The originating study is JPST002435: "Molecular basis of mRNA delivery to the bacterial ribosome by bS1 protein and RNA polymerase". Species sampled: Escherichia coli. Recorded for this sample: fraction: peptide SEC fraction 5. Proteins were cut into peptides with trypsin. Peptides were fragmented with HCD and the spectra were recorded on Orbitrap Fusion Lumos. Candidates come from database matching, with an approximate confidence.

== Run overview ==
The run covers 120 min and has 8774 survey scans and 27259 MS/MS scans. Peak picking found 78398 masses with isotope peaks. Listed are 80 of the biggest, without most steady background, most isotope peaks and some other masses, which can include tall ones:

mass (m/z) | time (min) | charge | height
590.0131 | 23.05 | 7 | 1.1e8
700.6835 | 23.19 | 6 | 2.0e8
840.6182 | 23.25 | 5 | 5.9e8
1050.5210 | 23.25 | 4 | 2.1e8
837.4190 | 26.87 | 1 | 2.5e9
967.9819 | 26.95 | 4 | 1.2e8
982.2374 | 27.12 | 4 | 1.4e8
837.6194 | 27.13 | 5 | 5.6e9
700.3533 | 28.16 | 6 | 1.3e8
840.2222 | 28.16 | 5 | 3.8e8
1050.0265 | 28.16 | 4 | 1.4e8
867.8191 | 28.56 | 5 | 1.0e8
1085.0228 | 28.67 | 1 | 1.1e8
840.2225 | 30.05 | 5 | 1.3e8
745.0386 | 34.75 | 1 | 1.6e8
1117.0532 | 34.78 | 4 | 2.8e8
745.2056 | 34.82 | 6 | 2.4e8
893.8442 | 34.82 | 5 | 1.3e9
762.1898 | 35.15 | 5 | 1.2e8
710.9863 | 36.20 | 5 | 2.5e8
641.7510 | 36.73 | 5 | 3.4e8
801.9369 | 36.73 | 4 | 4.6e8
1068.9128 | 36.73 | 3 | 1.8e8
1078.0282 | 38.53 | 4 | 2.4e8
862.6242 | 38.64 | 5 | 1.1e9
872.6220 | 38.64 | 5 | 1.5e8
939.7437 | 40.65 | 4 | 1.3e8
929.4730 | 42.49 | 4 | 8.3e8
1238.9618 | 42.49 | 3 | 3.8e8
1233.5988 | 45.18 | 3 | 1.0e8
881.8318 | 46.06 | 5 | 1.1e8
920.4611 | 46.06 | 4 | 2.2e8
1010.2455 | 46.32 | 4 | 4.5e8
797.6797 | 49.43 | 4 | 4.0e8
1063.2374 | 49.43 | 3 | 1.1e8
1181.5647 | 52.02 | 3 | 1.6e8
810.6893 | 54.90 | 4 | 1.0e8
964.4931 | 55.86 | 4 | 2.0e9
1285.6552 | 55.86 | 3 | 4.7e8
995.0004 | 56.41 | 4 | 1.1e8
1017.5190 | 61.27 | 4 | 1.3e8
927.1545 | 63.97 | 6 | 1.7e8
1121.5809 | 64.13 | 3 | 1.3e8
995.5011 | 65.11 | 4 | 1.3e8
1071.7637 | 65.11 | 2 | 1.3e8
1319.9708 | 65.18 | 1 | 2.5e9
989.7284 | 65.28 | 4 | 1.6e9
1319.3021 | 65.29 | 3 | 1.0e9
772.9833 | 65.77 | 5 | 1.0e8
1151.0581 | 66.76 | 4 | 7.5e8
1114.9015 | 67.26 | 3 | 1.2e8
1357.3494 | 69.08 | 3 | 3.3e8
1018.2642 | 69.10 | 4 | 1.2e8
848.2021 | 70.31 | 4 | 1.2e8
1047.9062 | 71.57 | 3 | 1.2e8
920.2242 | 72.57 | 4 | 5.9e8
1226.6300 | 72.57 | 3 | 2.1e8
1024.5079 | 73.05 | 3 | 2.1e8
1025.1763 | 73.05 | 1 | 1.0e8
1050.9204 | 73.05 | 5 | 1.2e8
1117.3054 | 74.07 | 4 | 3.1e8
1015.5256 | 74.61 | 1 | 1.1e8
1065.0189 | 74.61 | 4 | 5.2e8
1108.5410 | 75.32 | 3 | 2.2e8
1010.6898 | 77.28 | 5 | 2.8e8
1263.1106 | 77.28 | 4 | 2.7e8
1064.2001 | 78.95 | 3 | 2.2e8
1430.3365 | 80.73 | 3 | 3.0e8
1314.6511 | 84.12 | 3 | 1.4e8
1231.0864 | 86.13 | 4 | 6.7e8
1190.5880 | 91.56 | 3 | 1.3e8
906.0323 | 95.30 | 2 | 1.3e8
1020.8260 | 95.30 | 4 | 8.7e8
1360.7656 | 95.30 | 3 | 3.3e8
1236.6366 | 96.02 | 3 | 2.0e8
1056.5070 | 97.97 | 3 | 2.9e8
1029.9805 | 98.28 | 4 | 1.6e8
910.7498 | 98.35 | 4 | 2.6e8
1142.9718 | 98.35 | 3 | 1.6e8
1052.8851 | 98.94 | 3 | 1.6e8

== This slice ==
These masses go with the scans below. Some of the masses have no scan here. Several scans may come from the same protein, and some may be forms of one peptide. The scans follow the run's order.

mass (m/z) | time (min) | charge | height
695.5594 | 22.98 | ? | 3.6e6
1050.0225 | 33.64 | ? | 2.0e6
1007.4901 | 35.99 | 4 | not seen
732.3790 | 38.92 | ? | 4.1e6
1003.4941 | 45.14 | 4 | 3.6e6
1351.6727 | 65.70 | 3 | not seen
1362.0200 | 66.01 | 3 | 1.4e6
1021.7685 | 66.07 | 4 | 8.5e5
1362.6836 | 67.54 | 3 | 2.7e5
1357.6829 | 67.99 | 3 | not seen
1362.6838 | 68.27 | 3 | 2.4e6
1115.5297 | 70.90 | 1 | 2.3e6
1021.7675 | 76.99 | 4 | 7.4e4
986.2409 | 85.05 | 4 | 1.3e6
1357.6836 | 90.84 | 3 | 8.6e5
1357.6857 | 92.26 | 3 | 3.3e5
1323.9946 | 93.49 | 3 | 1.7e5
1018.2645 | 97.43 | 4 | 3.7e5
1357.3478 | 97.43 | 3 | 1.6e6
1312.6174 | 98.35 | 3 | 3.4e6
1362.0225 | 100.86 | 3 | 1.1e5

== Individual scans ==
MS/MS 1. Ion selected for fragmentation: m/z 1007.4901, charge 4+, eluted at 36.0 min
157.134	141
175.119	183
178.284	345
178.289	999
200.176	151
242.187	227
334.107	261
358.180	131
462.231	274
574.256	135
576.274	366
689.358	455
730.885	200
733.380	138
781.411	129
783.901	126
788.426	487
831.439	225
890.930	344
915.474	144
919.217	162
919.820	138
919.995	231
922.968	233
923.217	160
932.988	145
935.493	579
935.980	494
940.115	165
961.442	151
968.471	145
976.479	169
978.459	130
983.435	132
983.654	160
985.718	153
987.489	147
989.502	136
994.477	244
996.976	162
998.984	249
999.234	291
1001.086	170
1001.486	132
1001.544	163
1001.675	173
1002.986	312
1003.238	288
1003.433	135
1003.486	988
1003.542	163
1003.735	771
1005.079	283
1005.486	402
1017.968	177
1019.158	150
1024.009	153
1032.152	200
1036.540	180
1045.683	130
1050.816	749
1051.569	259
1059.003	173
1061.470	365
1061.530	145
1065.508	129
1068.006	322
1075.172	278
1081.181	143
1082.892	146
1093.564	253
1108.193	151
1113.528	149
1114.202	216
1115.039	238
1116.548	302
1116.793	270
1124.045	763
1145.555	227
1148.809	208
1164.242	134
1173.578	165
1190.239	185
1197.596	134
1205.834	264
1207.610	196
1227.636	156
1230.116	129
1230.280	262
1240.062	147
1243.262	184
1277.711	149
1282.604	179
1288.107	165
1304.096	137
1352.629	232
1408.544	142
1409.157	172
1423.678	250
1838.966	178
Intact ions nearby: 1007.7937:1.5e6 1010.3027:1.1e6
Call: EAPEGTVKDIKEQEVYMGEIPLM(ox)TDNGTFVINGTER
ID confidence: fairly high, 90%
Could also be: nothing close
Labelled peaks: 175.119 [y1]; 462.231 [y4]; 576.274 [y5]; 689.358 [y6]; 788.426 [y7]; 935.493 [y8]; 1036.540 [y9]; 1093.564 [y10]; 1207.610 [y11]; 1423.678 [y13]; 890.930 [y16^2]; 1002.986 [b18^2]; 1124.045 [b20^2]; 1113.528 [b30^3]; 1003.486 [y18-NH3^2]; 994.477 [b18-NH3^2]; 1115.039 [b20-H2O^2]; 1003.238 [prec-NH3^4]; 358.180 [int PLM(ox)]; 574.256 [int PLM(ox)TD]

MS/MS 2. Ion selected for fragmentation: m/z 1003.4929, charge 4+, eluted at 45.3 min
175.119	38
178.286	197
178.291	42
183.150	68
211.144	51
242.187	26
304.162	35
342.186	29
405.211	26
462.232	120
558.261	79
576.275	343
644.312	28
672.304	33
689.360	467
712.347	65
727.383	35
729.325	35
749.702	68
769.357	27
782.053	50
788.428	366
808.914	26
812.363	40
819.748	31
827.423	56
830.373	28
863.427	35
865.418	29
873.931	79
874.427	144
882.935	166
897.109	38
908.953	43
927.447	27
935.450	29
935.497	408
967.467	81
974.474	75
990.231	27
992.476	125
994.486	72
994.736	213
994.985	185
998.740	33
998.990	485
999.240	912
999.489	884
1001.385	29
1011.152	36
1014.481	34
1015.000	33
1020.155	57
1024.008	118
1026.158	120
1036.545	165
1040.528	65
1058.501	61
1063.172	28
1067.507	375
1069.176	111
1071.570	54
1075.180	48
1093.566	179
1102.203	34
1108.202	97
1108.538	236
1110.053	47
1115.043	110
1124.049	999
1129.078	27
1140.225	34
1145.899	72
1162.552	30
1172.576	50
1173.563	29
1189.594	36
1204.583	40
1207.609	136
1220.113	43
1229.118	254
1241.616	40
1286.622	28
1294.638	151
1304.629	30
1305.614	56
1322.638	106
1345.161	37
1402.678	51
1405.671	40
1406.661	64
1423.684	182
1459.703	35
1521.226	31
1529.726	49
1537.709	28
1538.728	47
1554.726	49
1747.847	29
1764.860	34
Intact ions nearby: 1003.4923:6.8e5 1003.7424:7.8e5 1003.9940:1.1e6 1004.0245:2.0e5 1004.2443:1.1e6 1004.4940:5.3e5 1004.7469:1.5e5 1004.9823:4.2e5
Relative to scan 1, this peptide measures about 15.99 Da lighter. Shared peaks include scan 1's y5, y6, y7, y8, y9, y10, y11 and y13. Shifted by that mass, divided by the ion's charge: scan 1's b30^3 to 1108.202, y16^2 to 882.935.
Call: EAPEGTVKDIKEQEVYMGEIPLMTDNGTFVINGTER
ID confidence: high, 99%
Could also be: nothing close
Labelled peaks: 175.119 [y1]; 304.162 [y2]; 405.211 [y3]; 462.232 [y4]; 576.275 [y5]; 689.360 [y6]; 788.428 [y7]; 935.497 [y8]; 1036.545 [y9]; 1093.566 [y10]; 1207.609 [y11]; 1322.638 [y12]; 1423.684 [y13]; 712.347 [y13^2]; 1554.726 [y14]; 1764.860 [y16]; 882.935 [y16^2]; 927.447 [b9]; 1040.528 [b10]; 827.423 [b15^2]; 908.953 [b16^2]; 974.474 [b17^2]; 1067.507 [b19^2]; 1124.049 [b20^2]; 749.702 [b20^3]; 1172.576 [b21^2]; 782.053 [b21^3]; 1229.118 [b22^2]; 819.748 [b22^3]; 1294.638 [b23^2]; 863.427 [b23^3]; 1345.161 [b24^2]; 897.109 [b24^3]; 1402.678 [b25^2]; 935.450 [b25^3]; 1459.703 [b26^2]; 992.476 [b27^3]; 1538.728 [b28^2]; 1026.158 [b28^3]; 1075.180 [b29^3]; 1108.202 [b30^3]; 1145.899 [b31^3]; 558.261 [y5-H2O]; 1189.594 [y11-H2O]; 1304.629 [y12-H2O]; 1305.614 [y12-NH3]; 1405.671 [y13-H2O]; 1406.661 [y13-NH3]; 1747.847 [y16-NH3]; 873.931 [y16-H2O^2]; 874.427 [y16-NH3^2]; 994.985 [y18-H2O^2]; 1058.501 [b19-H2O^2]; 1115.043 [b20-H2O^2]; 1220.113 [b22-H2O^2]; 1529.726 [b28-H2O^2]; 998.990 [prec-H2O^4]; 999.240 [prec-NH3^4]; 183.150 [int IP-CO]; 211.144 [int IP]; 242.187 [int IK]; 342.186 [int PLM]; 672.304 [int PLMTDN]; 999.489 [prec-NH3^4 13C]; 1108.538 [b30^3 13C]

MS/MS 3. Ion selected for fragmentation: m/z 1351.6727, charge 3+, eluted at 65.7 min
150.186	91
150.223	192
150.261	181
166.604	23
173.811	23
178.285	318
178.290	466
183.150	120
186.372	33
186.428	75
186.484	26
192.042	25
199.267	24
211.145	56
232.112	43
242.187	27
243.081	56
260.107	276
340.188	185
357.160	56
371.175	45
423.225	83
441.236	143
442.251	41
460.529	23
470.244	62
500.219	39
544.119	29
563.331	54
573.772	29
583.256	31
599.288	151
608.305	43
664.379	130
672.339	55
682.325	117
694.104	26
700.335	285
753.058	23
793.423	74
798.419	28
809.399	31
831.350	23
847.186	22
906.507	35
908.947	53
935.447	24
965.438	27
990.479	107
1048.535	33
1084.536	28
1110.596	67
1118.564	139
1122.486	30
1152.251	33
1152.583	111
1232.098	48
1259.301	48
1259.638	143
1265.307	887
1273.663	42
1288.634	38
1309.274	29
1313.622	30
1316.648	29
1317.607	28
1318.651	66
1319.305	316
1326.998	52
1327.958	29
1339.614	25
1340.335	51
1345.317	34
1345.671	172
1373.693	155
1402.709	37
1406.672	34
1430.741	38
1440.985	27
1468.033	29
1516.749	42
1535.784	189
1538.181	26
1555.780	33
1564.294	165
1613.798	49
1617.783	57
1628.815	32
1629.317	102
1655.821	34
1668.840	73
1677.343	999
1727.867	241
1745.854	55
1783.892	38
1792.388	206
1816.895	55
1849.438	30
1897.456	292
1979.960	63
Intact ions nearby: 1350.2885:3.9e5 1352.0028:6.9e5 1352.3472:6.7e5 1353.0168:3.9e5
Call: VC(cam)PIETPEGPNIGLIN(-nh3)SLSVYAQTNEYGFLETPYRK
ID confidence: medium, 70%
Could also be: something unlisted (very low, 30%)
Labelled peaks: 563.331 [y4]; 664.379 [y5]; 793.423 [y6]; 906.507 [y7]; 1110.596 [y9]; 1273.663 [y10]; 1402.709 [y11]; 1516.749 [y12]; 1617.783 [y13]; 809.399 [y13^2]; 1745.854 [y14]; 1816.895 [y15]; 908.947 [y15^2]; 1979.960 [y16]; 990.479 [y16^2]; 1232.098 [y21^2]; 1288.634 [y22^2]; 1373.693 [y24^2]; 1535.784 [y27^2]; 1564.294 [y28^2]; 1628.815 [y29^2]; 1677.343 [y30^2]; 1727.867 [y31^2]; 1792.388 [y32^2]; 1897.456 [y34^2]; 1265.307 [y34^3]; 1318.651 [y35^3]; 260.107 [b2]; 357.160 [b3]; 470.244 [b4]; 599.288 [b5]; 700.335 [b6]; 1555.780 [y28-NH3^2]; 1668.840 [y30-NH3^2]; 682.325 [b6-H2O]; 965.438 [b9-H2O]; 232.112 [a2]; 442.251 [a4]; 672.339 [a6]; 1345.671 [prec-H2O^3]; 183.150 [int PI-CO]; 211.145 [int PI]; 340.188 [int PIE]; 371.175 [int C(cam)PI]; 441.236 [int PIET]; 500.219 [int C(cam)PIE]; 608.305 [int PEGPNI]; 1629.317 [y29^2 13C]

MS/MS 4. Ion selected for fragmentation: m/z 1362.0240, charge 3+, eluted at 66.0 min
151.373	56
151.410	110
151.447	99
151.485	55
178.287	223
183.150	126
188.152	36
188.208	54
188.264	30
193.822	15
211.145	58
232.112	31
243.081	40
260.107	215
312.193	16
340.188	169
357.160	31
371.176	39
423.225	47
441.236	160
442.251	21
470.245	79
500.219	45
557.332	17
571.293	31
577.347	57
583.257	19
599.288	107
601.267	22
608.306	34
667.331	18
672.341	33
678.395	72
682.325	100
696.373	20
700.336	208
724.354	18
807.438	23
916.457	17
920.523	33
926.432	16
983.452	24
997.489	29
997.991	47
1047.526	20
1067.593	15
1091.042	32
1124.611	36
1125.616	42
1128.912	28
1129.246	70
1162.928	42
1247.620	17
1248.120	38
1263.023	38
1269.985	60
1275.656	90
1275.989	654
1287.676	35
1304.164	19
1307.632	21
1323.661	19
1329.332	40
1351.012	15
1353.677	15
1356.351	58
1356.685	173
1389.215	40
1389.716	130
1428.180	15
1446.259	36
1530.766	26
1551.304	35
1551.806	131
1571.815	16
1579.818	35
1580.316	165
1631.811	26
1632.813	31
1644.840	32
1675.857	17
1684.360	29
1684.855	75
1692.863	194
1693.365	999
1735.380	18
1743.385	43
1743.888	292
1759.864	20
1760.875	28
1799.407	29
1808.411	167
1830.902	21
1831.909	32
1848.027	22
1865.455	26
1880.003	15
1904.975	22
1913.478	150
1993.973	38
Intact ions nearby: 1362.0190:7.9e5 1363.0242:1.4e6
Call: VC(cam)PIETPEGPNIGLINSLSVYAQTNEYGFLETPYR(me)K
ID confidence: fairly high, 85%
Could also be: something unlisted (very low, 15%)
Labelled peaks: 577.347 [y4]; 678.395 [y5]; 807.438 [y6]; 920.523 [y7]; 1067.593 [y8]; 1124.611 [y9]; 1287.676 [y10]; 1530.766 [y12]; 1631.811 [y13]; 1759.864 [y14]; 1830.902 [y15]; 1993.973 [y16]; 997.489 [y16^2]; 1247.620 [y21^2]; 1304.164 [y22^2]; 1389.215 [y24^2]; 1551.304 [y27^2]; 1579.818 [y28^2]; 1692.863 [y30^2]; 1743.385 [y31^2]; 1275.656 [y34^3]; 260.107 [b2]; 357.160 [b3]; 470.245 [b4]; 599.288 [b5]; 700.336 [b6]; 926.432 [b8]; 983.452 [b9]; 1307.632 [b12]; 1904.975 [b18]; 1684.360 [y30-NH3^2]; 1799.407 [y32-NH3^2]; 682.325 [b6-H2O]; 232.112 [a2]; 442.251 [a4]; 571.293 [a5]; 672.341 [a6]; 1356.351 [prec-NH3^3]; 340.188 [int PIE]; 371.176 [int C(cam)PI]; 441.236 [int PIET]; 500.219 [int C(cam)PIE]; 608.306 [int PEGPNI]; 667.331 [int PIETPE]; 997.991 [y16^2 13C]; 1125.616 [y9 13C]; 1248.120 [y21^2 13C]; 1356.685 [prec-NH3^3 13C]; 1632.813 [y13 13C]; 1684.855 [y30-NH3^2 13C]; 1760.875 [y14 13C]; 1831.909 [y15 13C]

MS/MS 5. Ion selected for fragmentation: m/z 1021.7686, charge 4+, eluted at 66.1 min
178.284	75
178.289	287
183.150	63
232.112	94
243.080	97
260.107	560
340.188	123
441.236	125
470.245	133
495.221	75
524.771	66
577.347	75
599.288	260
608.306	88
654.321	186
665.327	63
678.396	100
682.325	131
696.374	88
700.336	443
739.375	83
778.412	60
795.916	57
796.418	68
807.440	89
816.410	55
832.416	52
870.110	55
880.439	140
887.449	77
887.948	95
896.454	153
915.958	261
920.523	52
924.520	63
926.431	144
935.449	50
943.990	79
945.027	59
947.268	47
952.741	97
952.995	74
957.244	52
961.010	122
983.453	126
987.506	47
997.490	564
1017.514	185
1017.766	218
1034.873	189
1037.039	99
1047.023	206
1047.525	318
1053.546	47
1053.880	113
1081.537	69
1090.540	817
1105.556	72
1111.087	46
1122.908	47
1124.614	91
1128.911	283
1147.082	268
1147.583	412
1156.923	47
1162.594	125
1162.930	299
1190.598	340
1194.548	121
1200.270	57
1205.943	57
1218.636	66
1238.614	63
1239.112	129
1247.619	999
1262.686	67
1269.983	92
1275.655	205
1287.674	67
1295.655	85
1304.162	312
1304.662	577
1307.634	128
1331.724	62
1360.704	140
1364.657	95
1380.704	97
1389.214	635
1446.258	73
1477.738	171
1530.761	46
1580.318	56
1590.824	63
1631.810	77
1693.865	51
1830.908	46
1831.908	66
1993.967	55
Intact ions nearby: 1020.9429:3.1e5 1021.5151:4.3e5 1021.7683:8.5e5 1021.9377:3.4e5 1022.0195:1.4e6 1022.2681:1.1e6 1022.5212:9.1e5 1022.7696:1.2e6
Same neutral mass as scan 4, at another charge and at about the same time. The peaks in common include that scan's y13, y15, y16, y16^2, y21^2, y22^2, y24^2 and y34^3.
Call: VC(cam)PIETPEGPNIGLINSLSVYAQTNEYGFLETPYR(me)K
ID confidence: medium, 80%
Could also be: something unlisted (very low, 20%)
Labelled peaks: 577.347 [y4]; 678.396 [y5]; 807.440 [y6]; 920.523 [y7]; 1124.614 [y9]; 1287.674 [y10]; 1530.761 [y12]; 1631.810 [y13]; 816.410 [y13^2]; 880.439 [y14^2]; 1830.908 [y15]; 915.958 [y15^2]; 1993.967 [y16]; 997.490 [y16^2]; 665.327 [y16^3]; 1047.023 [y17^2]; 1090.540 [y18^2]; 1147.082 [y19^2]; 1190.598 [y20^2]; 1247.619 [y21^2]; 1304.162 [y22^2]; 1360.704 [y23^2]; 1389.214 [y24^2]; 1053.546 [y28^3]; 1128.911 [y30^3]; 1162.594 [y31^3]; 1275.655 [y34^3]; 260.107 [b2]; 470.245 [b4]; 599.288 [b5]; 700.336 [b6]; 926.431 [b8]; 983.453 [b9]; 1194.548 [b11]; 1307.634 [b12]; 1364.657 [b13]; 1477.738 [b14]; 1590.824 [b15]; 1081.537 [y18-H2O^2]; 1238.614 [y21-H2O^2]; 1239.112 [y21-NH3^2]; 1295.655 [y22-NH3^2]; 1380.704 [y24-NH3^2]; 682.325 [b6-H2O]; 232.112 [a2]; 1017.514 [prec-NH3^4]; 340.188 [int PIE]; 441.236 [int PIET]; 495.221 [int PEGPN]; 608.306 [int PEGPNI]; 1017.766 [prec-NH3^4 13C]; 1047.525 [y17^2 13C]; 1053.880 [y28^3 13C]; 1147.583 [y19^2 13C]; 1162.930 [y31^3 13C]; 1304.662 [y22^2 13C]; 1831.908 [y15 13C]

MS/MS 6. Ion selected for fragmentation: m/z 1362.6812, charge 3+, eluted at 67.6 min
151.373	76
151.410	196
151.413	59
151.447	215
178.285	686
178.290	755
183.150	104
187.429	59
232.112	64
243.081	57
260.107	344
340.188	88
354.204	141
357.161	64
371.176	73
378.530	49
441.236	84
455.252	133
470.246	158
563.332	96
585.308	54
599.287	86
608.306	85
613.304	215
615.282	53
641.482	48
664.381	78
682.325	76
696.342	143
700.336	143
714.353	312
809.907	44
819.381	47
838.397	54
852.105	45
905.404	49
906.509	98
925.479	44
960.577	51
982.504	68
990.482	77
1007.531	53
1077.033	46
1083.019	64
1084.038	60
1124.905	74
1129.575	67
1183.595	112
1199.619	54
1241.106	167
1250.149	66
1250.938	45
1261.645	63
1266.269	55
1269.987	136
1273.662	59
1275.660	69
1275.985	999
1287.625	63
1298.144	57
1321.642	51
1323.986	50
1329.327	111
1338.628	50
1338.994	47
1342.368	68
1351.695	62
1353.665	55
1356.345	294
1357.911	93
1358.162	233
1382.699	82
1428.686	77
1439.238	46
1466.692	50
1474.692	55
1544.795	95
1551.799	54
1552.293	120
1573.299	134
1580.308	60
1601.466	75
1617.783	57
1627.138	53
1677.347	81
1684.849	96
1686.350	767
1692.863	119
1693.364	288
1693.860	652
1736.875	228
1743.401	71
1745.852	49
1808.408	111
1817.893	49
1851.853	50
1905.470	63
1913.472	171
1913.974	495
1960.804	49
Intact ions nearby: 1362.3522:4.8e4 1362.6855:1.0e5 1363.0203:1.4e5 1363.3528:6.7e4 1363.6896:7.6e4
Call: VC(cam)PIETPEGP(ox)NIGLINSLSVYAQTNEYGFLETPYRK
ID confidence: very low, 35%
Could also be: something unlisted (medium, 65%)
Labelled peaks: 563.332 [y4]; 664.381 [y5]; 906.509 [y7]; 1273.662 [y10]; 1617.783 [y13]; 1745.852 [y14]; 990.482 [y16^2]; 1183.595 [y20^2]; 1552.293 [y27^2]; 1693.860 [y30^2]; 1913.974 [y34^2]; 260.107 [b2]; 357.161 [b3]; 470.246 [b4]; 599.287 [b5]; 700.336 [b6]; 1684.849 [y30-H2O^2]; 1905.470 [y34-NH3^2]; 682.325 [b6-H2O]; 232.112 [a2]; 340.188 [int PIE]; 371.176 [int C(cam)PI]; 441.236 [int PIET]

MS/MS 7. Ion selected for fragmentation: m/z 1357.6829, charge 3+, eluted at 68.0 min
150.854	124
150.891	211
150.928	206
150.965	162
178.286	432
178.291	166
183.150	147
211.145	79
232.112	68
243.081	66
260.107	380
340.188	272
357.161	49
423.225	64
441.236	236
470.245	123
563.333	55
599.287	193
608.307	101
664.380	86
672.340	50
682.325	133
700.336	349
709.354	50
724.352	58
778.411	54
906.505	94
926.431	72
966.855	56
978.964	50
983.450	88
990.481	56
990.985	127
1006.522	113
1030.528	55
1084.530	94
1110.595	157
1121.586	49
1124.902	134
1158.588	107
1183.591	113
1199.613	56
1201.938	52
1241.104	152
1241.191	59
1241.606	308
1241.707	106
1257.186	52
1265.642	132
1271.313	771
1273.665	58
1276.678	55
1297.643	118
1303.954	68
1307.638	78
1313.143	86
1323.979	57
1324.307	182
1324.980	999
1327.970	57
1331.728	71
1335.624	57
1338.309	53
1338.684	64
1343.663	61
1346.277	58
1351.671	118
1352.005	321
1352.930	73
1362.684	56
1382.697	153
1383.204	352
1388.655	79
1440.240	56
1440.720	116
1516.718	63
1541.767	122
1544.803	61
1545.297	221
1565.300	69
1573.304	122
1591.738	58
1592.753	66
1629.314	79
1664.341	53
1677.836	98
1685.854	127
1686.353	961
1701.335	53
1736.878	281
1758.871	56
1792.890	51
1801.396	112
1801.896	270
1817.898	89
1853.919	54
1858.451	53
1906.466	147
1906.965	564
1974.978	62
Compared with scan 4, the neutral mass is about 13.02 Da lighter. Recurring here: scan 4's b2, b3, b4, b5, b6, b8, b9 and b12. Shifted by that mass, divided by the ion's charge: that scan's y21^2 to 1241.104, y22^2 to 1297.643, y24^2 to 1382.697, y27^2 to 1544.803, y28^2 to 1573.304.
Call: VC(cam)PIETPEGPNIGLIN(deam)SLSVYAQTNEYGFLETPYRK
ID confidence: fairly high, 85%
Could also be: VC(cam)PIETPEGPNIGLINSLSVYAQTN(deam)EYGFLETPYRK (very low, 5%)
Labelled peaks for the first candidate: 563.333 [y4]; 664.380 [y5]; 906.505 [y7]; 1110.595 [y9]; 1273.665 [y10]; 990.481 [y16^2]; 1183.591 [y20^2]; 1241.104 [y21^2]; 1297.643 [y22^2]; 1382.697 [y24^2]; 1544.803 [y27^2]; 1573.304 [y28^2]; 1686.353 [y30^2]; 1736.878 [y31^2]; 1801.396 [y32^2]; 1906.466 [y34^2]; 1271.313 [y34^3]; 260.107 [b2]; 357.161 [b3]; 470.245 [b4]; 599.287 [b5]; 700.336 [b6]; 926.431 [b8]; 983.450 [b9]; 1307.638 [b12]; 1792.890 [b17]; 1629.314 [y29-NH3^2]; 1677.836 [y30-NH3^2]; 682.325 [b6-H2O]; 1974.978 [b19-H2O]; 232.112 [a2]; 672.340 [a6]; 1351.671 [prec-H2O^3]; 1352.005 [prec-NH3^3]; 340.188 [int PIE]; 441.236 [int PIET]; 608.307 [int PEGPNI]; 990.985 [y16^2 13C]; 1241.606 [y21^2 13C]; 1383.204 [y24^2 13C]; 1801.896 [y32^2 13C]; 1906.965 [y34^2 13C]

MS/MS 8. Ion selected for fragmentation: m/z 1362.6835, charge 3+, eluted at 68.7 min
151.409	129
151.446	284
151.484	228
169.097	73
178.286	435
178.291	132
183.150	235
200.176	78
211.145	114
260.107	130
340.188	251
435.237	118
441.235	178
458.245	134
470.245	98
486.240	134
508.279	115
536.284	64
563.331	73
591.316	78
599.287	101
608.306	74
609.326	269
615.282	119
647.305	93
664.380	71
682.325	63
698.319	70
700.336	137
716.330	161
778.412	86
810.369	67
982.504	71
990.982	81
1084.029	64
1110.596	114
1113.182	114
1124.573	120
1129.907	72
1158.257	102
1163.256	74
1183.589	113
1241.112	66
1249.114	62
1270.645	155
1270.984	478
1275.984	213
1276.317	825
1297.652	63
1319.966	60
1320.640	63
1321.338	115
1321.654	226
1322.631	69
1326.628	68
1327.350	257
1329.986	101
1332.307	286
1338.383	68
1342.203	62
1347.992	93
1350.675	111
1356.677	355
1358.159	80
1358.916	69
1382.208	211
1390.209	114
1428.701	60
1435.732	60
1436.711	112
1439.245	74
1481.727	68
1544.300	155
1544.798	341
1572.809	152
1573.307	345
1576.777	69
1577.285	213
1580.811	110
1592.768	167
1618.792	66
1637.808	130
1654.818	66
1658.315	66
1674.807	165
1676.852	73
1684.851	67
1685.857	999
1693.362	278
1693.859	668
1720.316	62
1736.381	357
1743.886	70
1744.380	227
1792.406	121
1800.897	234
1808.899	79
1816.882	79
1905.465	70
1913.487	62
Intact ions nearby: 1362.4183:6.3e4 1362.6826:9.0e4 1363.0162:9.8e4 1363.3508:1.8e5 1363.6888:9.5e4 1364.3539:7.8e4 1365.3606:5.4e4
Call: VC(cam)P(ox)IETPEGPNIGLINSLSVYAQTNEYGFLETPYRK
ID confidence: very low, 30%
Could also be: VC(cam)PIETP(ox)EGPNIGLINSLSVYAQTNEYGFLETPYRK (very low, 5%); something unlisted (medium, 65%)
Labelled peaks for the first candidate: 563.331 [y4]; 664.380 [y5]; 1110.596 [y9]; 1816.882 [y15]; 1183.589 [y20^2]; 1382.208 [y24^2]; 1544.300 [y27^2]; 1572.809 [y28^2]; 1685.857 [y30^2]; 1736.381 [y31^2]; 1800.897 [y32^2]; 1276.317 [y34^3]; 260.107 [b2]; 486.240 [b4]; 615.282 [b5]; 716.330 [b6]; 1676.852 [y30-H2O^2]; 1905.465 [y34-NH3^2]; 698.319 [b6-H2O]; 458.245 [a4]; 1356.677 [prec-H2O^3]; 441.235 [int IETP]; 608.306 [int PEGPNI]; 1544.798 [y27^2 13C]; 1573.307 [y28^2 13C]

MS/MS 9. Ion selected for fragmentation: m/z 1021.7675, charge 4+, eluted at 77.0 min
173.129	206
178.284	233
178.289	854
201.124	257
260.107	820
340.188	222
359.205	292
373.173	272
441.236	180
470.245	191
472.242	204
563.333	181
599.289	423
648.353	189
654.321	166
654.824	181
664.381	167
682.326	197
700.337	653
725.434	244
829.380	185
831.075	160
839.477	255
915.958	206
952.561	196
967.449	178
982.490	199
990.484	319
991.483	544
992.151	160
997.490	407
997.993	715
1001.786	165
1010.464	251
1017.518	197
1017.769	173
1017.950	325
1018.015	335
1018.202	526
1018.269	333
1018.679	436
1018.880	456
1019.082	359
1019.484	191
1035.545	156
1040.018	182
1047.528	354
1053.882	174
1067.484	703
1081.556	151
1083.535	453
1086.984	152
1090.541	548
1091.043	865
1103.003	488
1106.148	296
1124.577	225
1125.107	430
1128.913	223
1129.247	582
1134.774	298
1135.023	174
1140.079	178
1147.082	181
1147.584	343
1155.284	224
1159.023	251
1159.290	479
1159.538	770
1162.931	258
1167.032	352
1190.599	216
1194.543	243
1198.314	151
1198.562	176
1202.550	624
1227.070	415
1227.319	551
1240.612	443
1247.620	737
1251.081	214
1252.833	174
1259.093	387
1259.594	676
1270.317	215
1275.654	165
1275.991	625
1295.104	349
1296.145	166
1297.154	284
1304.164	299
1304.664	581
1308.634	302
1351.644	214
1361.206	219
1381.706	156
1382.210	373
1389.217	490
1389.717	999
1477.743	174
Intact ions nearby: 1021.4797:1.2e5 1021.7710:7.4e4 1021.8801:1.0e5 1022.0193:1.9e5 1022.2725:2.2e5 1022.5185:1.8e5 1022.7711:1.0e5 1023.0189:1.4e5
Call: VC(cam)PIETPEGPNIGLINSLSVYAQTNEYGFLE(me)TPYRK
ID confidence: very low, 20%
Could also be: VC(cam)PIETPEGPNIGLINSLSVYAQTNE(me)YGFLETPYRK (very low, 15%); something unlisted (medium, 65%)
Labelled peaks for the first candidate: 563.333 [y4]; 664.381 [y5]; 915.958 [y15^2]; 997.490 [y16^2]; 1090.541 [y18^2]; 1147.082 [y19^2]; 1190.599 [y20^2]; 1247.620 [y21^2]; 1304.164 [y22^2]; 1389.217 [y24^2]; 1128.913 [y30^3]; 1275.654 [y34^3]; 260.107 [b2]; 470.245 [b4]; 599.289 [b5]; 700.337 [b6]; 1194.543 [b11]; 1477.743 [b14]; 682.326 [b6-H2O]; 1017.518 [prec-NH3^4]; 340.188 [int PIE]; 441.236 [int PIET]; 997.993 [y16^2 13C]; 1017.769 [prec-NH3^4 13C]; 1018.015 [prec-NH3^4 13C2]; 1018.269 [prec-NH3^4 13C3]; 1091.043 [y18^2 13C]; 1129.247 [y30^3 13C]; 1147.584 [y19^2 13C]; 1275.991 [y34^3 13C]; 1304.664 [y22^2 13C]; 1389.717 [y24^2 13C]

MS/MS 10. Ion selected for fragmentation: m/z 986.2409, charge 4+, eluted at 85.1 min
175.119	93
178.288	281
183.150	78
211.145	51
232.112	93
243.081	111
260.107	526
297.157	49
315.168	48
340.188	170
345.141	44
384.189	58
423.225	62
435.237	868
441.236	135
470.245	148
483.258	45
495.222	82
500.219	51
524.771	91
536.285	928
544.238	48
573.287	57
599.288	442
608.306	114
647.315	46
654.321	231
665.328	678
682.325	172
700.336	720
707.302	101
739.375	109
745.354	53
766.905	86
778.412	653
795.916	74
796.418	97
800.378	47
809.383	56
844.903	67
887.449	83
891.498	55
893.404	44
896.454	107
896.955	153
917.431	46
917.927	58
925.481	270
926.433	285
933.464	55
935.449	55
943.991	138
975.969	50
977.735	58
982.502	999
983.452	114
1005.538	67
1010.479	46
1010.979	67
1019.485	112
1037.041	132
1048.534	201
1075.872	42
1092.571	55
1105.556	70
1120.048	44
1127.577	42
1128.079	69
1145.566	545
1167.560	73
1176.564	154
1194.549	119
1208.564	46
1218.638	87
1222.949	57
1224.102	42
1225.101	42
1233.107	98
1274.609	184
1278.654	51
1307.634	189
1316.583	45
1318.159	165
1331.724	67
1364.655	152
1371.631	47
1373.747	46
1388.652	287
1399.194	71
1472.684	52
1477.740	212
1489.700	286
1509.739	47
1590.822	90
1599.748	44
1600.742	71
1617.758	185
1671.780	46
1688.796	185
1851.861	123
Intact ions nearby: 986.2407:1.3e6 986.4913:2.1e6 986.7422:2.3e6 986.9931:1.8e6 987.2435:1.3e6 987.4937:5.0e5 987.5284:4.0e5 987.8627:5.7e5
Compared with scan 7, the neutral mass is about 129.09 Da lighter. Shared peaks include that scan's b2, b4, b5, b6, b8, b9 and b12. Shifted by that mass, divided by the ion's charge: scan 7's y21^2 to 1176.564 (y20^2 here), y22^2 to 1233.107 (y21^2 here), y24^2 to 1318.159 (y23^2 here).
Call: VC(cam)PIETPEGPNIGLINSLSVYAQTNEYGFLETPYR
ID confidence: high, 99%
Could also be: nothing close
Labelled peaks: 175.119 [y1]; 435.237 [y3]; 536.285 [y4]; 665.328 [y5]; 778.412 [y6]; 925.481 [y7]; 982.502 [y8]; 1145.566 [y9]; 573.287 [y9^2]; 1274.609 [y10]; 1388.652 [y11]; 1489.700 [y12]; 745.354 [y12^2]; 1617.758 [y13]; 809.383 [y13^2]; 1688.796 [y14]; 844.903 [y14^2]; 1851.861 [y15]; 975.969 [y16^2]; 1019.485 [y17^2]; 1176.564 [y20^2]; 1233.107 [y21^2]; 1318.159 [y23^2]; 260.107 [b2]; 470.245 [b4]; 599.288 [b5]; 700.336 [b6]; 926.433 [b8]; 983.452 [b9]; 1194.549 [b11]; 1307.634 [b12]; 1364.655 [b13]; 1477.740 [b14]; 1590.822 [b15]; 647.315 [y5-H2O]; 1371.631 [y11-NH3]; 1472.684 [y12-NH3]; 1599.748 [y13-H2O]; 1600.742 [y13-NH3]; 800.378 [y13-H2O^2]; 1671.780 [y14-NH3]; 917.431 [y15-H2O^2]; 917.927 [y15-NH3^2]; 1010.479 [y17-H2O^2]; 1010.979 [y17-NH3^2]; 1167.560 [y20-H2O^2]; 1224.102 [y21-H2O^2]; 682.325 [b6-H2O]; 232.112 [a2]; 183.150 [int PI-CO]; 211.145 [int PI]; 297.157 [int INS-H2O]; 315.168 [int INS]; 340.188 [int PIE]; 345.141 [int TNE]; 441.236 [int PIET]; 495.222 [int PEGPN]; 500.219 [int C(cam)PIE]; 608.306 [int PEGPNI]

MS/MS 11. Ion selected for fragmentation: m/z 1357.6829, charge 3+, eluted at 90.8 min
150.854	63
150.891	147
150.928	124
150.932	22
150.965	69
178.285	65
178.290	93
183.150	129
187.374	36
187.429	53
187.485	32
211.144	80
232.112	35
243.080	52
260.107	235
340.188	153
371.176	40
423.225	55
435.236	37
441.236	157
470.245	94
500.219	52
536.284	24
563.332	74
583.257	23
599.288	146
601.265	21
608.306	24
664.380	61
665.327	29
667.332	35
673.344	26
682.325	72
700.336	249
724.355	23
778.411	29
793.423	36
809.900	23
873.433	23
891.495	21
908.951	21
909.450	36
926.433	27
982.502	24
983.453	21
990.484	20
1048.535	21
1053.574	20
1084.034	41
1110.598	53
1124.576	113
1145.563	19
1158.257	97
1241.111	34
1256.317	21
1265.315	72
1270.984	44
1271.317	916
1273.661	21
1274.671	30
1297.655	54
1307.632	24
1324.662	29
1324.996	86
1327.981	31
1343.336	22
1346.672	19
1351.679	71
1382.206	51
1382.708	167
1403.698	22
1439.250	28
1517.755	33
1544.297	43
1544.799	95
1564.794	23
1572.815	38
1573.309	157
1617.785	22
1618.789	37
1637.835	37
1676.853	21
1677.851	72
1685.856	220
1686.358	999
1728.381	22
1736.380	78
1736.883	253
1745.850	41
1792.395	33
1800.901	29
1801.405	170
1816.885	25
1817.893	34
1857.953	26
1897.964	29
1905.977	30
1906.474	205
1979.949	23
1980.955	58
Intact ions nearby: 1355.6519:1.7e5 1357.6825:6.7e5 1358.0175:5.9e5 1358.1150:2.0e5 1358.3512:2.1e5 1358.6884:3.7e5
The same precursor as scan 7, but 23 min later. A modification may sit on another residue here, which would move the fragments between the two sites. The peaks in common include scan 7's y24^2, y27^2, y28^2, y30^2, y31^2, y32^2, y34^2 and y34^3.
Call: VC(cam)PIETPEGPNIGLINSLSVYAQTN(deam)EYGFLETPYRK
ID confidence: low, 60%
Could also be: something unlisted (low, 40%)
Labelled peaks: 563.332 [y4]; 664.380 [y5]; 793.423 [y6]; 1053.574 [y8]; 1110.598 [y9]; 1273.661 [y10]; 1517.755 [y12]; 1618.789 [y13]; 809.900 [y13^2]; 1817.893 [y15]; 909.450 [y15^2]; 1980.955 [y16]; 1084.034 [y18^2]; 1241.111 [y21^2]; 1297.655 [y22^2]; 1382.708 [y24^2]; 1439.250 [y25^2]; 1544.799 [y27^2]; 1573.309 [y28^2]; 1637.835 [y29^2]; 1686.358 [y30^2]; 1736.883 [y31^2]; 1801.405 [y32^2]; 1857.953 [y33^2]; 1906.474 [y34^2]; 1271.317 [y34^3]; 1324.662 [y35^3]; 260.107 [b2]; 470.245 [b4]; 599.288 [b5]; 700.336 [b6]; 926.433 [b8]; 983.453 [b9]; 1307.632 [b12]; 1564.794 [y28-NH3^2]; 1677.851 [y30-NH3^2]; 1728.381 [y31-NH3^2]; 1792.395 [y32-H2O^2]; 1897.964 [y34-NH3^2]; 682.325 [b6-H2O]; 1346.672 [b13-H2O]; 1572.815 [b15-H2O]; 232.112 [a2]; 1351.679 [prec-H2O^3]; 183.150 [int PI-CO]; 211.144 [int PI]; 340.188 [int PIE]; 371.176 [int C(cam)PI]; 441.236 [int PIET]; 500.219 [int C(cam)PIE]; 608.306 [int PEGPNI]; 667.332 [int PIETPE]; 1274.671 [y10 13C]; 1324.996 [y35^3 13C]

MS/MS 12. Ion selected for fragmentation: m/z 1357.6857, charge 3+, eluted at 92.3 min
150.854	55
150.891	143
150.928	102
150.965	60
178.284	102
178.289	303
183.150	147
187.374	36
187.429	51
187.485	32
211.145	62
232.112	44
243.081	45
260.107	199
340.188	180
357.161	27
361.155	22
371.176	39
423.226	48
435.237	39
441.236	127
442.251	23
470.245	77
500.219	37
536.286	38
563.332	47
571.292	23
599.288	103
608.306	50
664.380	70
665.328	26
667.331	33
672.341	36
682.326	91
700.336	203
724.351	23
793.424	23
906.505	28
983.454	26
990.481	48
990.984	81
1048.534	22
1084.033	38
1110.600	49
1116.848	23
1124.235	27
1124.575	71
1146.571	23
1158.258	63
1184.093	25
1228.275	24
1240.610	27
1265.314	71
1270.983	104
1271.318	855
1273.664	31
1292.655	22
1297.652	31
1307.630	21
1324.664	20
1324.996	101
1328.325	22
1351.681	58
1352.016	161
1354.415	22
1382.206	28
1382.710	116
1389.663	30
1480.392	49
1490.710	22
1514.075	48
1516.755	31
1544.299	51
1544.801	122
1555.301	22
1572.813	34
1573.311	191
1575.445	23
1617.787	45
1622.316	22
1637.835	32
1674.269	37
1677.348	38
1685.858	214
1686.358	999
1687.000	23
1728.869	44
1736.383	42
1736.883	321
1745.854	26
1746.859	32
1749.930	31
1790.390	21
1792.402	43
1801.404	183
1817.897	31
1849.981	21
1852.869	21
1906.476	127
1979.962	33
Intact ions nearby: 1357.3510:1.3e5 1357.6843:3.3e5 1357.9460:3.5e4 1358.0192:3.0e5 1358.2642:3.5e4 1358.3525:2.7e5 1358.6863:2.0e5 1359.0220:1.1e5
The same precursor as scan 7, but 24 min later. A modification may sit on another residue here, which would move the fragments between the two sites. Recurring here: that scan's y24^2, y27^2, y28^2, y30^2, y31^2, y32^2, y34^2 and y34^3.
Call: VC(cam)PIETPEGPNIGLINSLSVYAQ(deam)TNEYGFLETPYRK
ID confidence: medium, 70%
Could also be: VC(cam)PIETPEGPNIGLIN(deam)SLSVYAQTNEYGFLETPYRK (very low, 15%); something unlisted (very low, 15%)
Labelled peaks for the first candidate: 563.332 [y4]; 664.380 [y5]; 793.424 [y6]; 906.505 [y7]; 1110.600 [y9]; 1273.664 [y10]; 1516.755 [y12]; 1617.787 [y13]; 1746.859 [y14]; 1817.897 [y15]; 990.984 [y16^2]; 1084.033 [y18^2]; 1184.093 [y20^2]; 1297.652 [y22^2]; 1382.710 [y24^2]; 1544.801 [y27^2]; 1573.311 [y28^2]; 1637.835 [y29^2]; 1686.358 [y30^2]; 1736.883 [y31^2]; 1801.404 [y32^2]; 1906.476 [y34^2]; 1271.318 [y34^3]; 1324.664 [y35^3]; 260.107 [b2]; 357.161 [b3]; 470.245 [b4]; 599.288 [b5]; 700.336 [b6]; 983.454 [b9]; 1307.630 [b12]; 1728.869 [y14-H2O]; 1677.348 [y30-H2O^2]; 1792.402 [y32-H2O^2]; 682.326 [b6-H2O]; 1572.813 [b15-H2O]; 232.112 [a2]; 442.251 [a4]; 571.292 [a5]; 672.341 [a6]; 1351.681 [prec-H2O^3]; 1352.016 [prec-NH3^3]; 183.150 [int PI-CO]; 211.145 [int PI]; 340.188 [int PIE]; 371.176 [int C(cam)PI]; 441.236 [int PIET]; 500.219 [int C(cam)PIE]; 608.306 [int PEGPNI]; 667.331 [int PIETPE]

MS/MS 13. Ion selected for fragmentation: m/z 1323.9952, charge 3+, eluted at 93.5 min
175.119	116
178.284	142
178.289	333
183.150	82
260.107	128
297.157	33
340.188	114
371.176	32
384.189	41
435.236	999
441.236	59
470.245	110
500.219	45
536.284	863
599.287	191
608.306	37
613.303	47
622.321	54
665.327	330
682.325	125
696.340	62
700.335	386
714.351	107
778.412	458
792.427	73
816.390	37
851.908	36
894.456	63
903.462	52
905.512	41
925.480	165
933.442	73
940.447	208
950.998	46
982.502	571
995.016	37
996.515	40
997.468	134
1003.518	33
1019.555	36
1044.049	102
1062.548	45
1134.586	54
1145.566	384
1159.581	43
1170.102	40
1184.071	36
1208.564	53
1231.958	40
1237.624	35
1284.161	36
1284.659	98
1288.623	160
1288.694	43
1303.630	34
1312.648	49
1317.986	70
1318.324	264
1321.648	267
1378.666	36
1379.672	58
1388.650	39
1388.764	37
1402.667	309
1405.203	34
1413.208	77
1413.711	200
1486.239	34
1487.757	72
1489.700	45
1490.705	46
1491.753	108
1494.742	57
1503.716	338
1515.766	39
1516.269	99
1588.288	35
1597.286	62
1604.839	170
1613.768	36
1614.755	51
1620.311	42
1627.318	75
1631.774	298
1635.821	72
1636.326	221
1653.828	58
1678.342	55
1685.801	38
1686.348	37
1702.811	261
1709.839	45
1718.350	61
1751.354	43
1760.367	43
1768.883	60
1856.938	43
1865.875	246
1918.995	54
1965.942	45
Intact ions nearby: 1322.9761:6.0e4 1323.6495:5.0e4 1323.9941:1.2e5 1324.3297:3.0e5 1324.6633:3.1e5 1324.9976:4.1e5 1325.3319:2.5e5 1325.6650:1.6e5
Against scan 10, the neutral mass is about 28.03 Da heavier. Recurring here: that scan's y1, y3, y4, y5, y6, y7, y8 and y9.
Call: VC(cam)PIETPE(me)GPNIGLINSLSVYAQTNE(me)YGFLETPYR
ID confidence: fairly high, 85%
Could also be: something unlisted (very low, 15%)
Labelled peaks: 175.119 [y1]; 435.236 [y3]; 536.284 [y4]; 665.327 [y5]; 778.412 [y6]; 925.480 [y7]; 982.502 [y8]; 1145.566 [y9]; 1288.623 [y10]; 1402.667 [y11]; 1503.716 [y12]; 1631.774 [y13]; 816.390 [y13^2]; 1702.811 [y14]; 851.908 [y14^2]; 1865.875 [y15]; 933.442 [y15^2]; 1515.766 [y27^2]; 1635.821 [y29^2]; 1686.348 [y30^2]; 1237.624 [y33^3]; 260.107 [b2]; 470.245 [b4]; 599.287 [b5]; 700.335 [b6]; 940.447 [b8]; 997.468 [b9]; 1208.564 [b11]; 1321.648 [b12]; 1378.666 [b13]; 1491.753 [b14]; 1604.839 [b15]; 1918.995 [b18]; 1613.768 [y13-H2O]; 1614.755 [y13-NH3]; 1627.318 [y29-NH3^2]; 682.325 [b6-H2O]; 1303.630 [b12-H2O]; 1317.986 [prec-H2O^3]; 1318.324 [prec-NH3^3]; 340.188 [int PIE]; 371.176 [int C(cam)PI]; 441.236 [int PIET]; 500.219 [int C(cam)PIE]; 622.321 [int PE(me)GPNI]; 1379.672 [b13 13C]; 1516.269 [y27^2 13C]; 1636.326 [y29^2 13C]

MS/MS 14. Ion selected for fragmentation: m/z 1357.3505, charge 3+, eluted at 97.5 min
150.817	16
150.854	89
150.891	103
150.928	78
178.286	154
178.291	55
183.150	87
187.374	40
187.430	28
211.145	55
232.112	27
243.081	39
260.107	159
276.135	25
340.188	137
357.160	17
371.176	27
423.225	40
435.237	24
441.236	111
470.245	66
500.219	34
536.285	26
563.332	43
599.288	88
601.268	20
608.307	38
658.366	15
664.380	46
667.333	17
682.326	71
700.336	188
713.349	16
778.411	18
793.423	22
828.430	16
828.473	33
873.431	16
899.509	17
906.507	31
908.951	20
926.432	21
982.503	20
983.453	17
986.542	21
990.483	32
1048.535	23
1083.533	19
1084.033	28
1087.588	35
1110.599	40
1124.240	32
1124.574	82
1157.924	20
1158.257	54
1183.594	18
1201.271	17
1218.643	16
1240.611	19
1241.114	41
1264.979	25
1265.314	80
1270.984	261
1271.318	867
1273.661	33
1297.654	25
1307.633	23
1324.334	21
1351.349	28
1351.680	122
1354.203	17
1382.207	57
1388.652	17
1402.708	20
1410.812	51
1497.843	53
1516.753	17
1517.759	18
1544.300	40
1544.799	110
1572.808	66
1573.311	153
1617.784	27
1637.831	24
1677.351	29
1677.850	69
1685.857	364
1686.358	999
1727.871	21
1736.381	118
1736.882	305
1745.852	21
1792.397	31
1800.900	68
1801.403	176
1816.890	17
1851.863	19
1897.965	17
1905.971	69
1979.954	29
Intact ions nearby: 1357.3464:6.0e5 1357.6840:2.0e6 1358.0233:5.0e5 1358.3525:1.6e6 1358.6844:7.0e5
Relative to scan 7, the neutral mass is about 1.00 Da lighter. Shared peaks include that scan's b12, y4, y5, y7, y9, y10, y16^2 and y20^2. Moved by the same mass, divided by the ion's charge: that scan's y21^2 to 1240.611, y24^2 to 1382.207, y27^2 to 1544.300, y28^2 to 1572.808, y30^2 to 1685.857.
Call: VC(cam)PIETPEGPNIGLINSLSVYAQTNEYGFLETPYRK
ID confidence: high, 99%
Could also be: nothing close
Labelled peaks: 563.332 [y4]; 664.380 [y5]; 793.423 [y6]; 906.507 [y7]; 1110.599 [y9]; 1273.661 [y10]; 1402.708 [y11]; 1516.753 [y12]; 1617.784 [y13]; 1745.852 [y14]; 873.431 [y14^2]; 1816.890 [y15]; 908.951 [y15^2]; 1979.954 [y16]; 990.483 [y16^2]; 1083.533 [y18^2]; 1183.594 [y20^2]; 1240.611 [y21^2]; 1382.207 [y24^2]; 1544.300 [y27^2]; 1572.808 [y28^2]; 1685.857 [y30^2]; 1736.381 [y31^2]; 1800.900 [y32^2]; 1905.971 [y34^2]; 1270.984 [y34^3]; 1324.334 [y35^3]; 260.107 [b2]; 357.160 [b3]; 470.245 [b4]; 599.288 [b5]; 700.336 [b6]; 926.432 [b8]; 983.453 [b9]; 1307.633 [b12]; 1677.351 [y30-NH3^2]; 1792.397 [y32-NH3^2]; 682.326 [b6-H2O]; 232.112 [a2]; 1351.349 [prec-H2O^3]; 1351.680 [prec-NH3^3]; 340.188 [int PIE]; 371.176 [int C(cam)PI]; 441.236 [int PIET]; 500.219 [int C(cam)PIE]; 608.307 [int PEGPNI]; 667.333 [int PIETPE]; 1084.033 [y18^2 13C]; 1241.114 [y21^2 13C]; 1271.318 [y34^3 13C]; 1517.759 [y12 13C]; 1544.799 [y27^2 13C]; 1573.311 [y28^2 13C]; 1677.850 [y30-NH3^2 13C]; 1686.358 [y30^2 13C]; 1736.882 [y31^2 13C]; 1801.403 [y32^2 13C]

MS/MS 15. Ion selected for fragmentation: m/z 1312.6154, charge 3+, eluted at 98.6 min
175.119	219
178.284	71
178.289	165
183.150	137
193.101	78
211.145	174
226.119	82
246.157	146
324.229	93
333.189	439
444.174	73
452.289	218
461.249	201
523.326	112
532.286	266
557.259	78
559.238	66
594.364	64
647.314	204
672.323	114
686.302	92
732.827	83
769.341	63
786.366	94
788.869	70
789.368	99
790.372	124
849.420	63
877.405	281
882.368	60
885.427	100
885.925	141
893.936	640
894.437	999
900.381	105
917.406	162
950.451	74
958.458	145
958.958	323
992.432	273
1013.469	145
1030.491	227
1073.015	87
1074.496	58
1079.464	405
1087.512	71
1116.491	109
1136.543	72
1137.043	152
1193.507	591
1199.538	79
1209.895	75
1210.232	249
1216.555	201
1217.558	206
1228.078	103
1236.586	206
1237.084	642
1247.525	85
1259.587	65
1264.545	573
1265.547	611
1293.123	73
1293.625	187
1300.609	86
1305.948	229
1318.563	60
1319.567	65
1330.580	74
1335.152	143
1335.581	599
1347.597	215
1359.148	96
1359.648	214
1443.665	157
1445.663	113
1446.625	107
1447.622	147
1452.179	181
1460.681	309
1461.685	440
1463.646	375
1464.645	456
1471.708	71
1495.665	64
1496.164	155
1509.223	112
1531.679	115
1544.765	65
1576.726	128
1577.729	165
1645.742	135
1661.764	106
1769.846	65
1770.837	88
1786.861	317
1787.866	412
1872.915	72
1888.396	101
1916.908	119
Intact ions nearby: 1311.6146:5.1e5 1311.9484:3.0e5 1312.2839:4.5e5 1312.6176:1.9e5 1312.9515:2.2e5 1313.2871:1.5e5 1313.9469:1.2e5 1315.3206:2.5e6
Call: MM(ox)RPGEPPTREAAESLFENLFFSEDRYDLSAVGR picked at isotope +2
ID confidence: very low, 30%
Could also be: M(ox)MRPGEPPTREAAESLFENLFFSEDRYDLSAVGR picked at isotope +2 (very low, 15%); MMRP(ox)GEPPTREAAESLFENLFFSEDRYDLSAVGR picked at isotope +2 (very low, 10%); something unlisted (low, 45%)
Labelled peaks for the first candidate: 175.119 [y1]; 1013.469 [b9]; 1769.846 [b16]; 885.427 [b16^2]; 1916.908 [b17]; 958.958 [b17^2]; 1137.043 [b20^2]; 1074.496 [y18-NH3^2]; 950.451 [b17-NH3^2]; 1305.948 [prec-H2O^3]; 885.925 [b16^2 13C]; 1770.837 [b16 13C]

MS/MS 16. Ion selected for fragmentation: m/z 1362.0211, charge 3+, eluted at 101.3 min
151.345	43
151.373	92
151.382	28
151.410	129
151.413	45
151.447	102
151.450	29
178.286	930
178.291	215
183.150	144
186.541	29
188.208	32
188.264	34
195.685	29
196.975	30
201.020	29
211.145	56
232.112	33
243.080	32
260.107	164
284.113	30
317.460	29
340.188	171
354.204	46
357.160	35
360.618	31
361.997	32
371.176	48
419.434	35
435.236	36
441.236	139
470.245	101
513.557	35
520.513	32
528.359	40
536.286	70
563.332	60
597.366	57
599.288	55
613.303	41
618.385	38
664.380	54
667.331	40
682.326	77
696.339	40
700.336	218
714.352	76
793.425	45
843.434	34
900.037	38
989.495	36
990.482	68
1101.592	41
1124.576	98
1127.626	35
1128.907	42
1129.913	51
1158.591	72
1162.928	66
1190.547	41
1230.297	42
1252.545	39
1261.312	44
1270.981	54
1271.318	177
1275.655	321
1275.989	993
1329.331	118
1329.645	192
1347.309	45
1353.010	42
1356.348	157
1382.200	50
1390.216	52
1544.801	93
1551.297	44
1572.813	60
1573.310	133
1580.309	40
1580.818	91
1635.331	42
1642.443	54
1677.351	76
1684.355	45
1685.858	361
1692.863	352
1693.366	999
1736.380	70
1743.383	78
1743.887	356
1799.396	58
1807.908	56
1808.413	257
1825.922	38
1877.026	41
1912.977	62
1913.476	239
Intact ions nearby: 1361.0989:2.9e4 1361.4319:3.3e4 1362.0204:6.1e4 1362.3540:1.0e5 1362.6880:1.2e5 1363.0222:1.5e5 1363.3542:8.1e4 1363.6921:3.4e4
Call: VC(cam)PIETPE(me)GPNIGLINSLSVYAQTNEYGFLETPYRK
ID confidence: very low, 25%
Could also be: VC(cam)PIE(me)TPEGPNIGLINSLSVYAQTNEYGFLETPYRK (very low, 10%); something unlisted (medium, 65%)
Labelled peaks for the first candidate: 563.332 [y4]; 664.380 [y5]; 793.425 [y6]; 990.482 [y16^2]; 1382.200 [y24^2]; 1572.813 [y28^2]; 1692.863 [y30^2]; 1743.383 [y31^2]; 1807.908 [y32^2]; 1912.977 [y34^2]; 1275.655 [y34^3]; 260.107 [b2]; 357.160 [b3]; 470.245 [b4]; 599.288 [b5]; 700.336 [b6]; 1635.331 [y29-H2O^2]; 1684.355 [y30-NH3^2]; 1799.396 [y32-NH3^2]; 682.326 [b6-H2O]; 1190.547 [b11-H2O]; 232.112 [a2]; 1356.348 [prec-NH3^3]; 1275.989 [y34^3 13C]; 1573.310 [y28^2 13C]; 1693.366 [y30^2 13C]; 1913.476 [y34^2 13C]

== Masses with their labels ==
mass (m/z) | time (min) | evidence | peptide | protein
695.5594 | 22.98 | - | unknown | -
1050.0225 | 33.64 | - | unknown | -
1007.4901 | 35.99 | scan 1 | EAPEGTVKDIKEQEVYMGEIPLM(ox)TDNGTFVINGTER | rpoB
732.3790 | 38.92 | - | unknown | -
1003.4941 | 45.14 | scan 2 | EAPEGTVKDIKEQEVYMGEIPLMTDNGTFVINGTER | rpoB
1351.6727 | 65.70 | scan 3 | VC(cam)PIETPEGPNIGLIN(-nh3)SLSVYAQTNEYGFLETPYRK (uncertain) | rpoB, if the peptide is right
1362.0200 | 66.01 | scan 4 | VC(cam)PIETPEGPNIGLINSLSVYAQTNEYGFLETPYR(me)K | rpoB
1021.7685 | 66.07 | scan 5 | VC(cam)PIETPEGPNIGLINSLSVYAQTNEYGFLETPYR(me)K (uncertain) | rpoB, if the peptide is right
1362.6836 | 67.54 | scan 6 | VC(cam)PIETPEGP(ox)NIGLINSLSVYAQTNEYGFLETPYRK (only a guess) | rpoB, if the peptide is right
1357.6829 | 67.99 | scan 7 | VC(cam)PIETPEGPNIGLIN(deam)SLSVYAQTNEYGFLETPYRK (site uncertain) | rpoB
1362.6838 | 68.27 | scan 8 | VC(cam)P(ox)IETPEGPNIGLINSLSVYAQTNEYGFLETPYRK (only a guess) | rpoB, if the peptide is right
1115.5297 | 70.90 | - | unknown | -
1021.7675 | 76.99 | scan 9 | VC(cam)PIETPEGPNIGLINSLSVYAQTNEYGFLE(me)TPYRK (only a guess) | rpoB, if the peptide is right
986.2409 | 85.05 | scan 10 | VC(cam)PIETPEGPNIGLINSLSVYAQTNEYGFLETPYR | rpoB
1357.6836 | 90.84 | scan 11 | VC(cam)PIETPEGPNIGLINSLSVYAQTN(deam)EYGFLETPYRK (uncertain) | rpoB, if the peptide is right
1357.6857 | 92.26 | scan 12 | VC(cam)PIETPEGPNIGLINSLSVYAQ(deam)TNEYGFLETPYRK (site uncertain) | rpoB
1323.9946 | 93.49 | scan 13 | VC(cam)PIETPE(me)GPNIGLINSLSVYAQTNE(me)YGFLETPYR | rpoB
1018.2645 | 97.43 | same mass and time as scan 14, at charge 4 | VC(cam)PIETPEGPNIGLINSLSVYAQTNEYGFLETPYRK | rpoB
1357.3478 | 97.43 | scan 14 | VC(cam)PIETPEGPNIGLINSLSVYAQTNEYGFLETPYRK | rpoB
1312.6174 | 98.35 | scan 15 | MM(ox)RPGEPPTREAAESLFENLFFSEDRYDLSAVGR picked at isotope +2 (only a guess) | rpoB, if the peptide is right
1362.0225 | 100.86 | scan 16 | VC(cam)PIETPE(me)GPNIGLINSLSVYAQTNEYGFLETPYRK (only a guess) | rpoB, if the peptide is right

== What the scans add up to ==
- Scans 1, 2, 4, 7, 10, 12, 13 and 14: 3 peptides of DNA-directed RNA polymerase subunit beta (rpoB, P0A8V4). These scans cover residues 108-143 and 558-593 of its 1342 residues. Scans 3, 5, 6, 8, 9, 11, 15 and 16 may belong here too.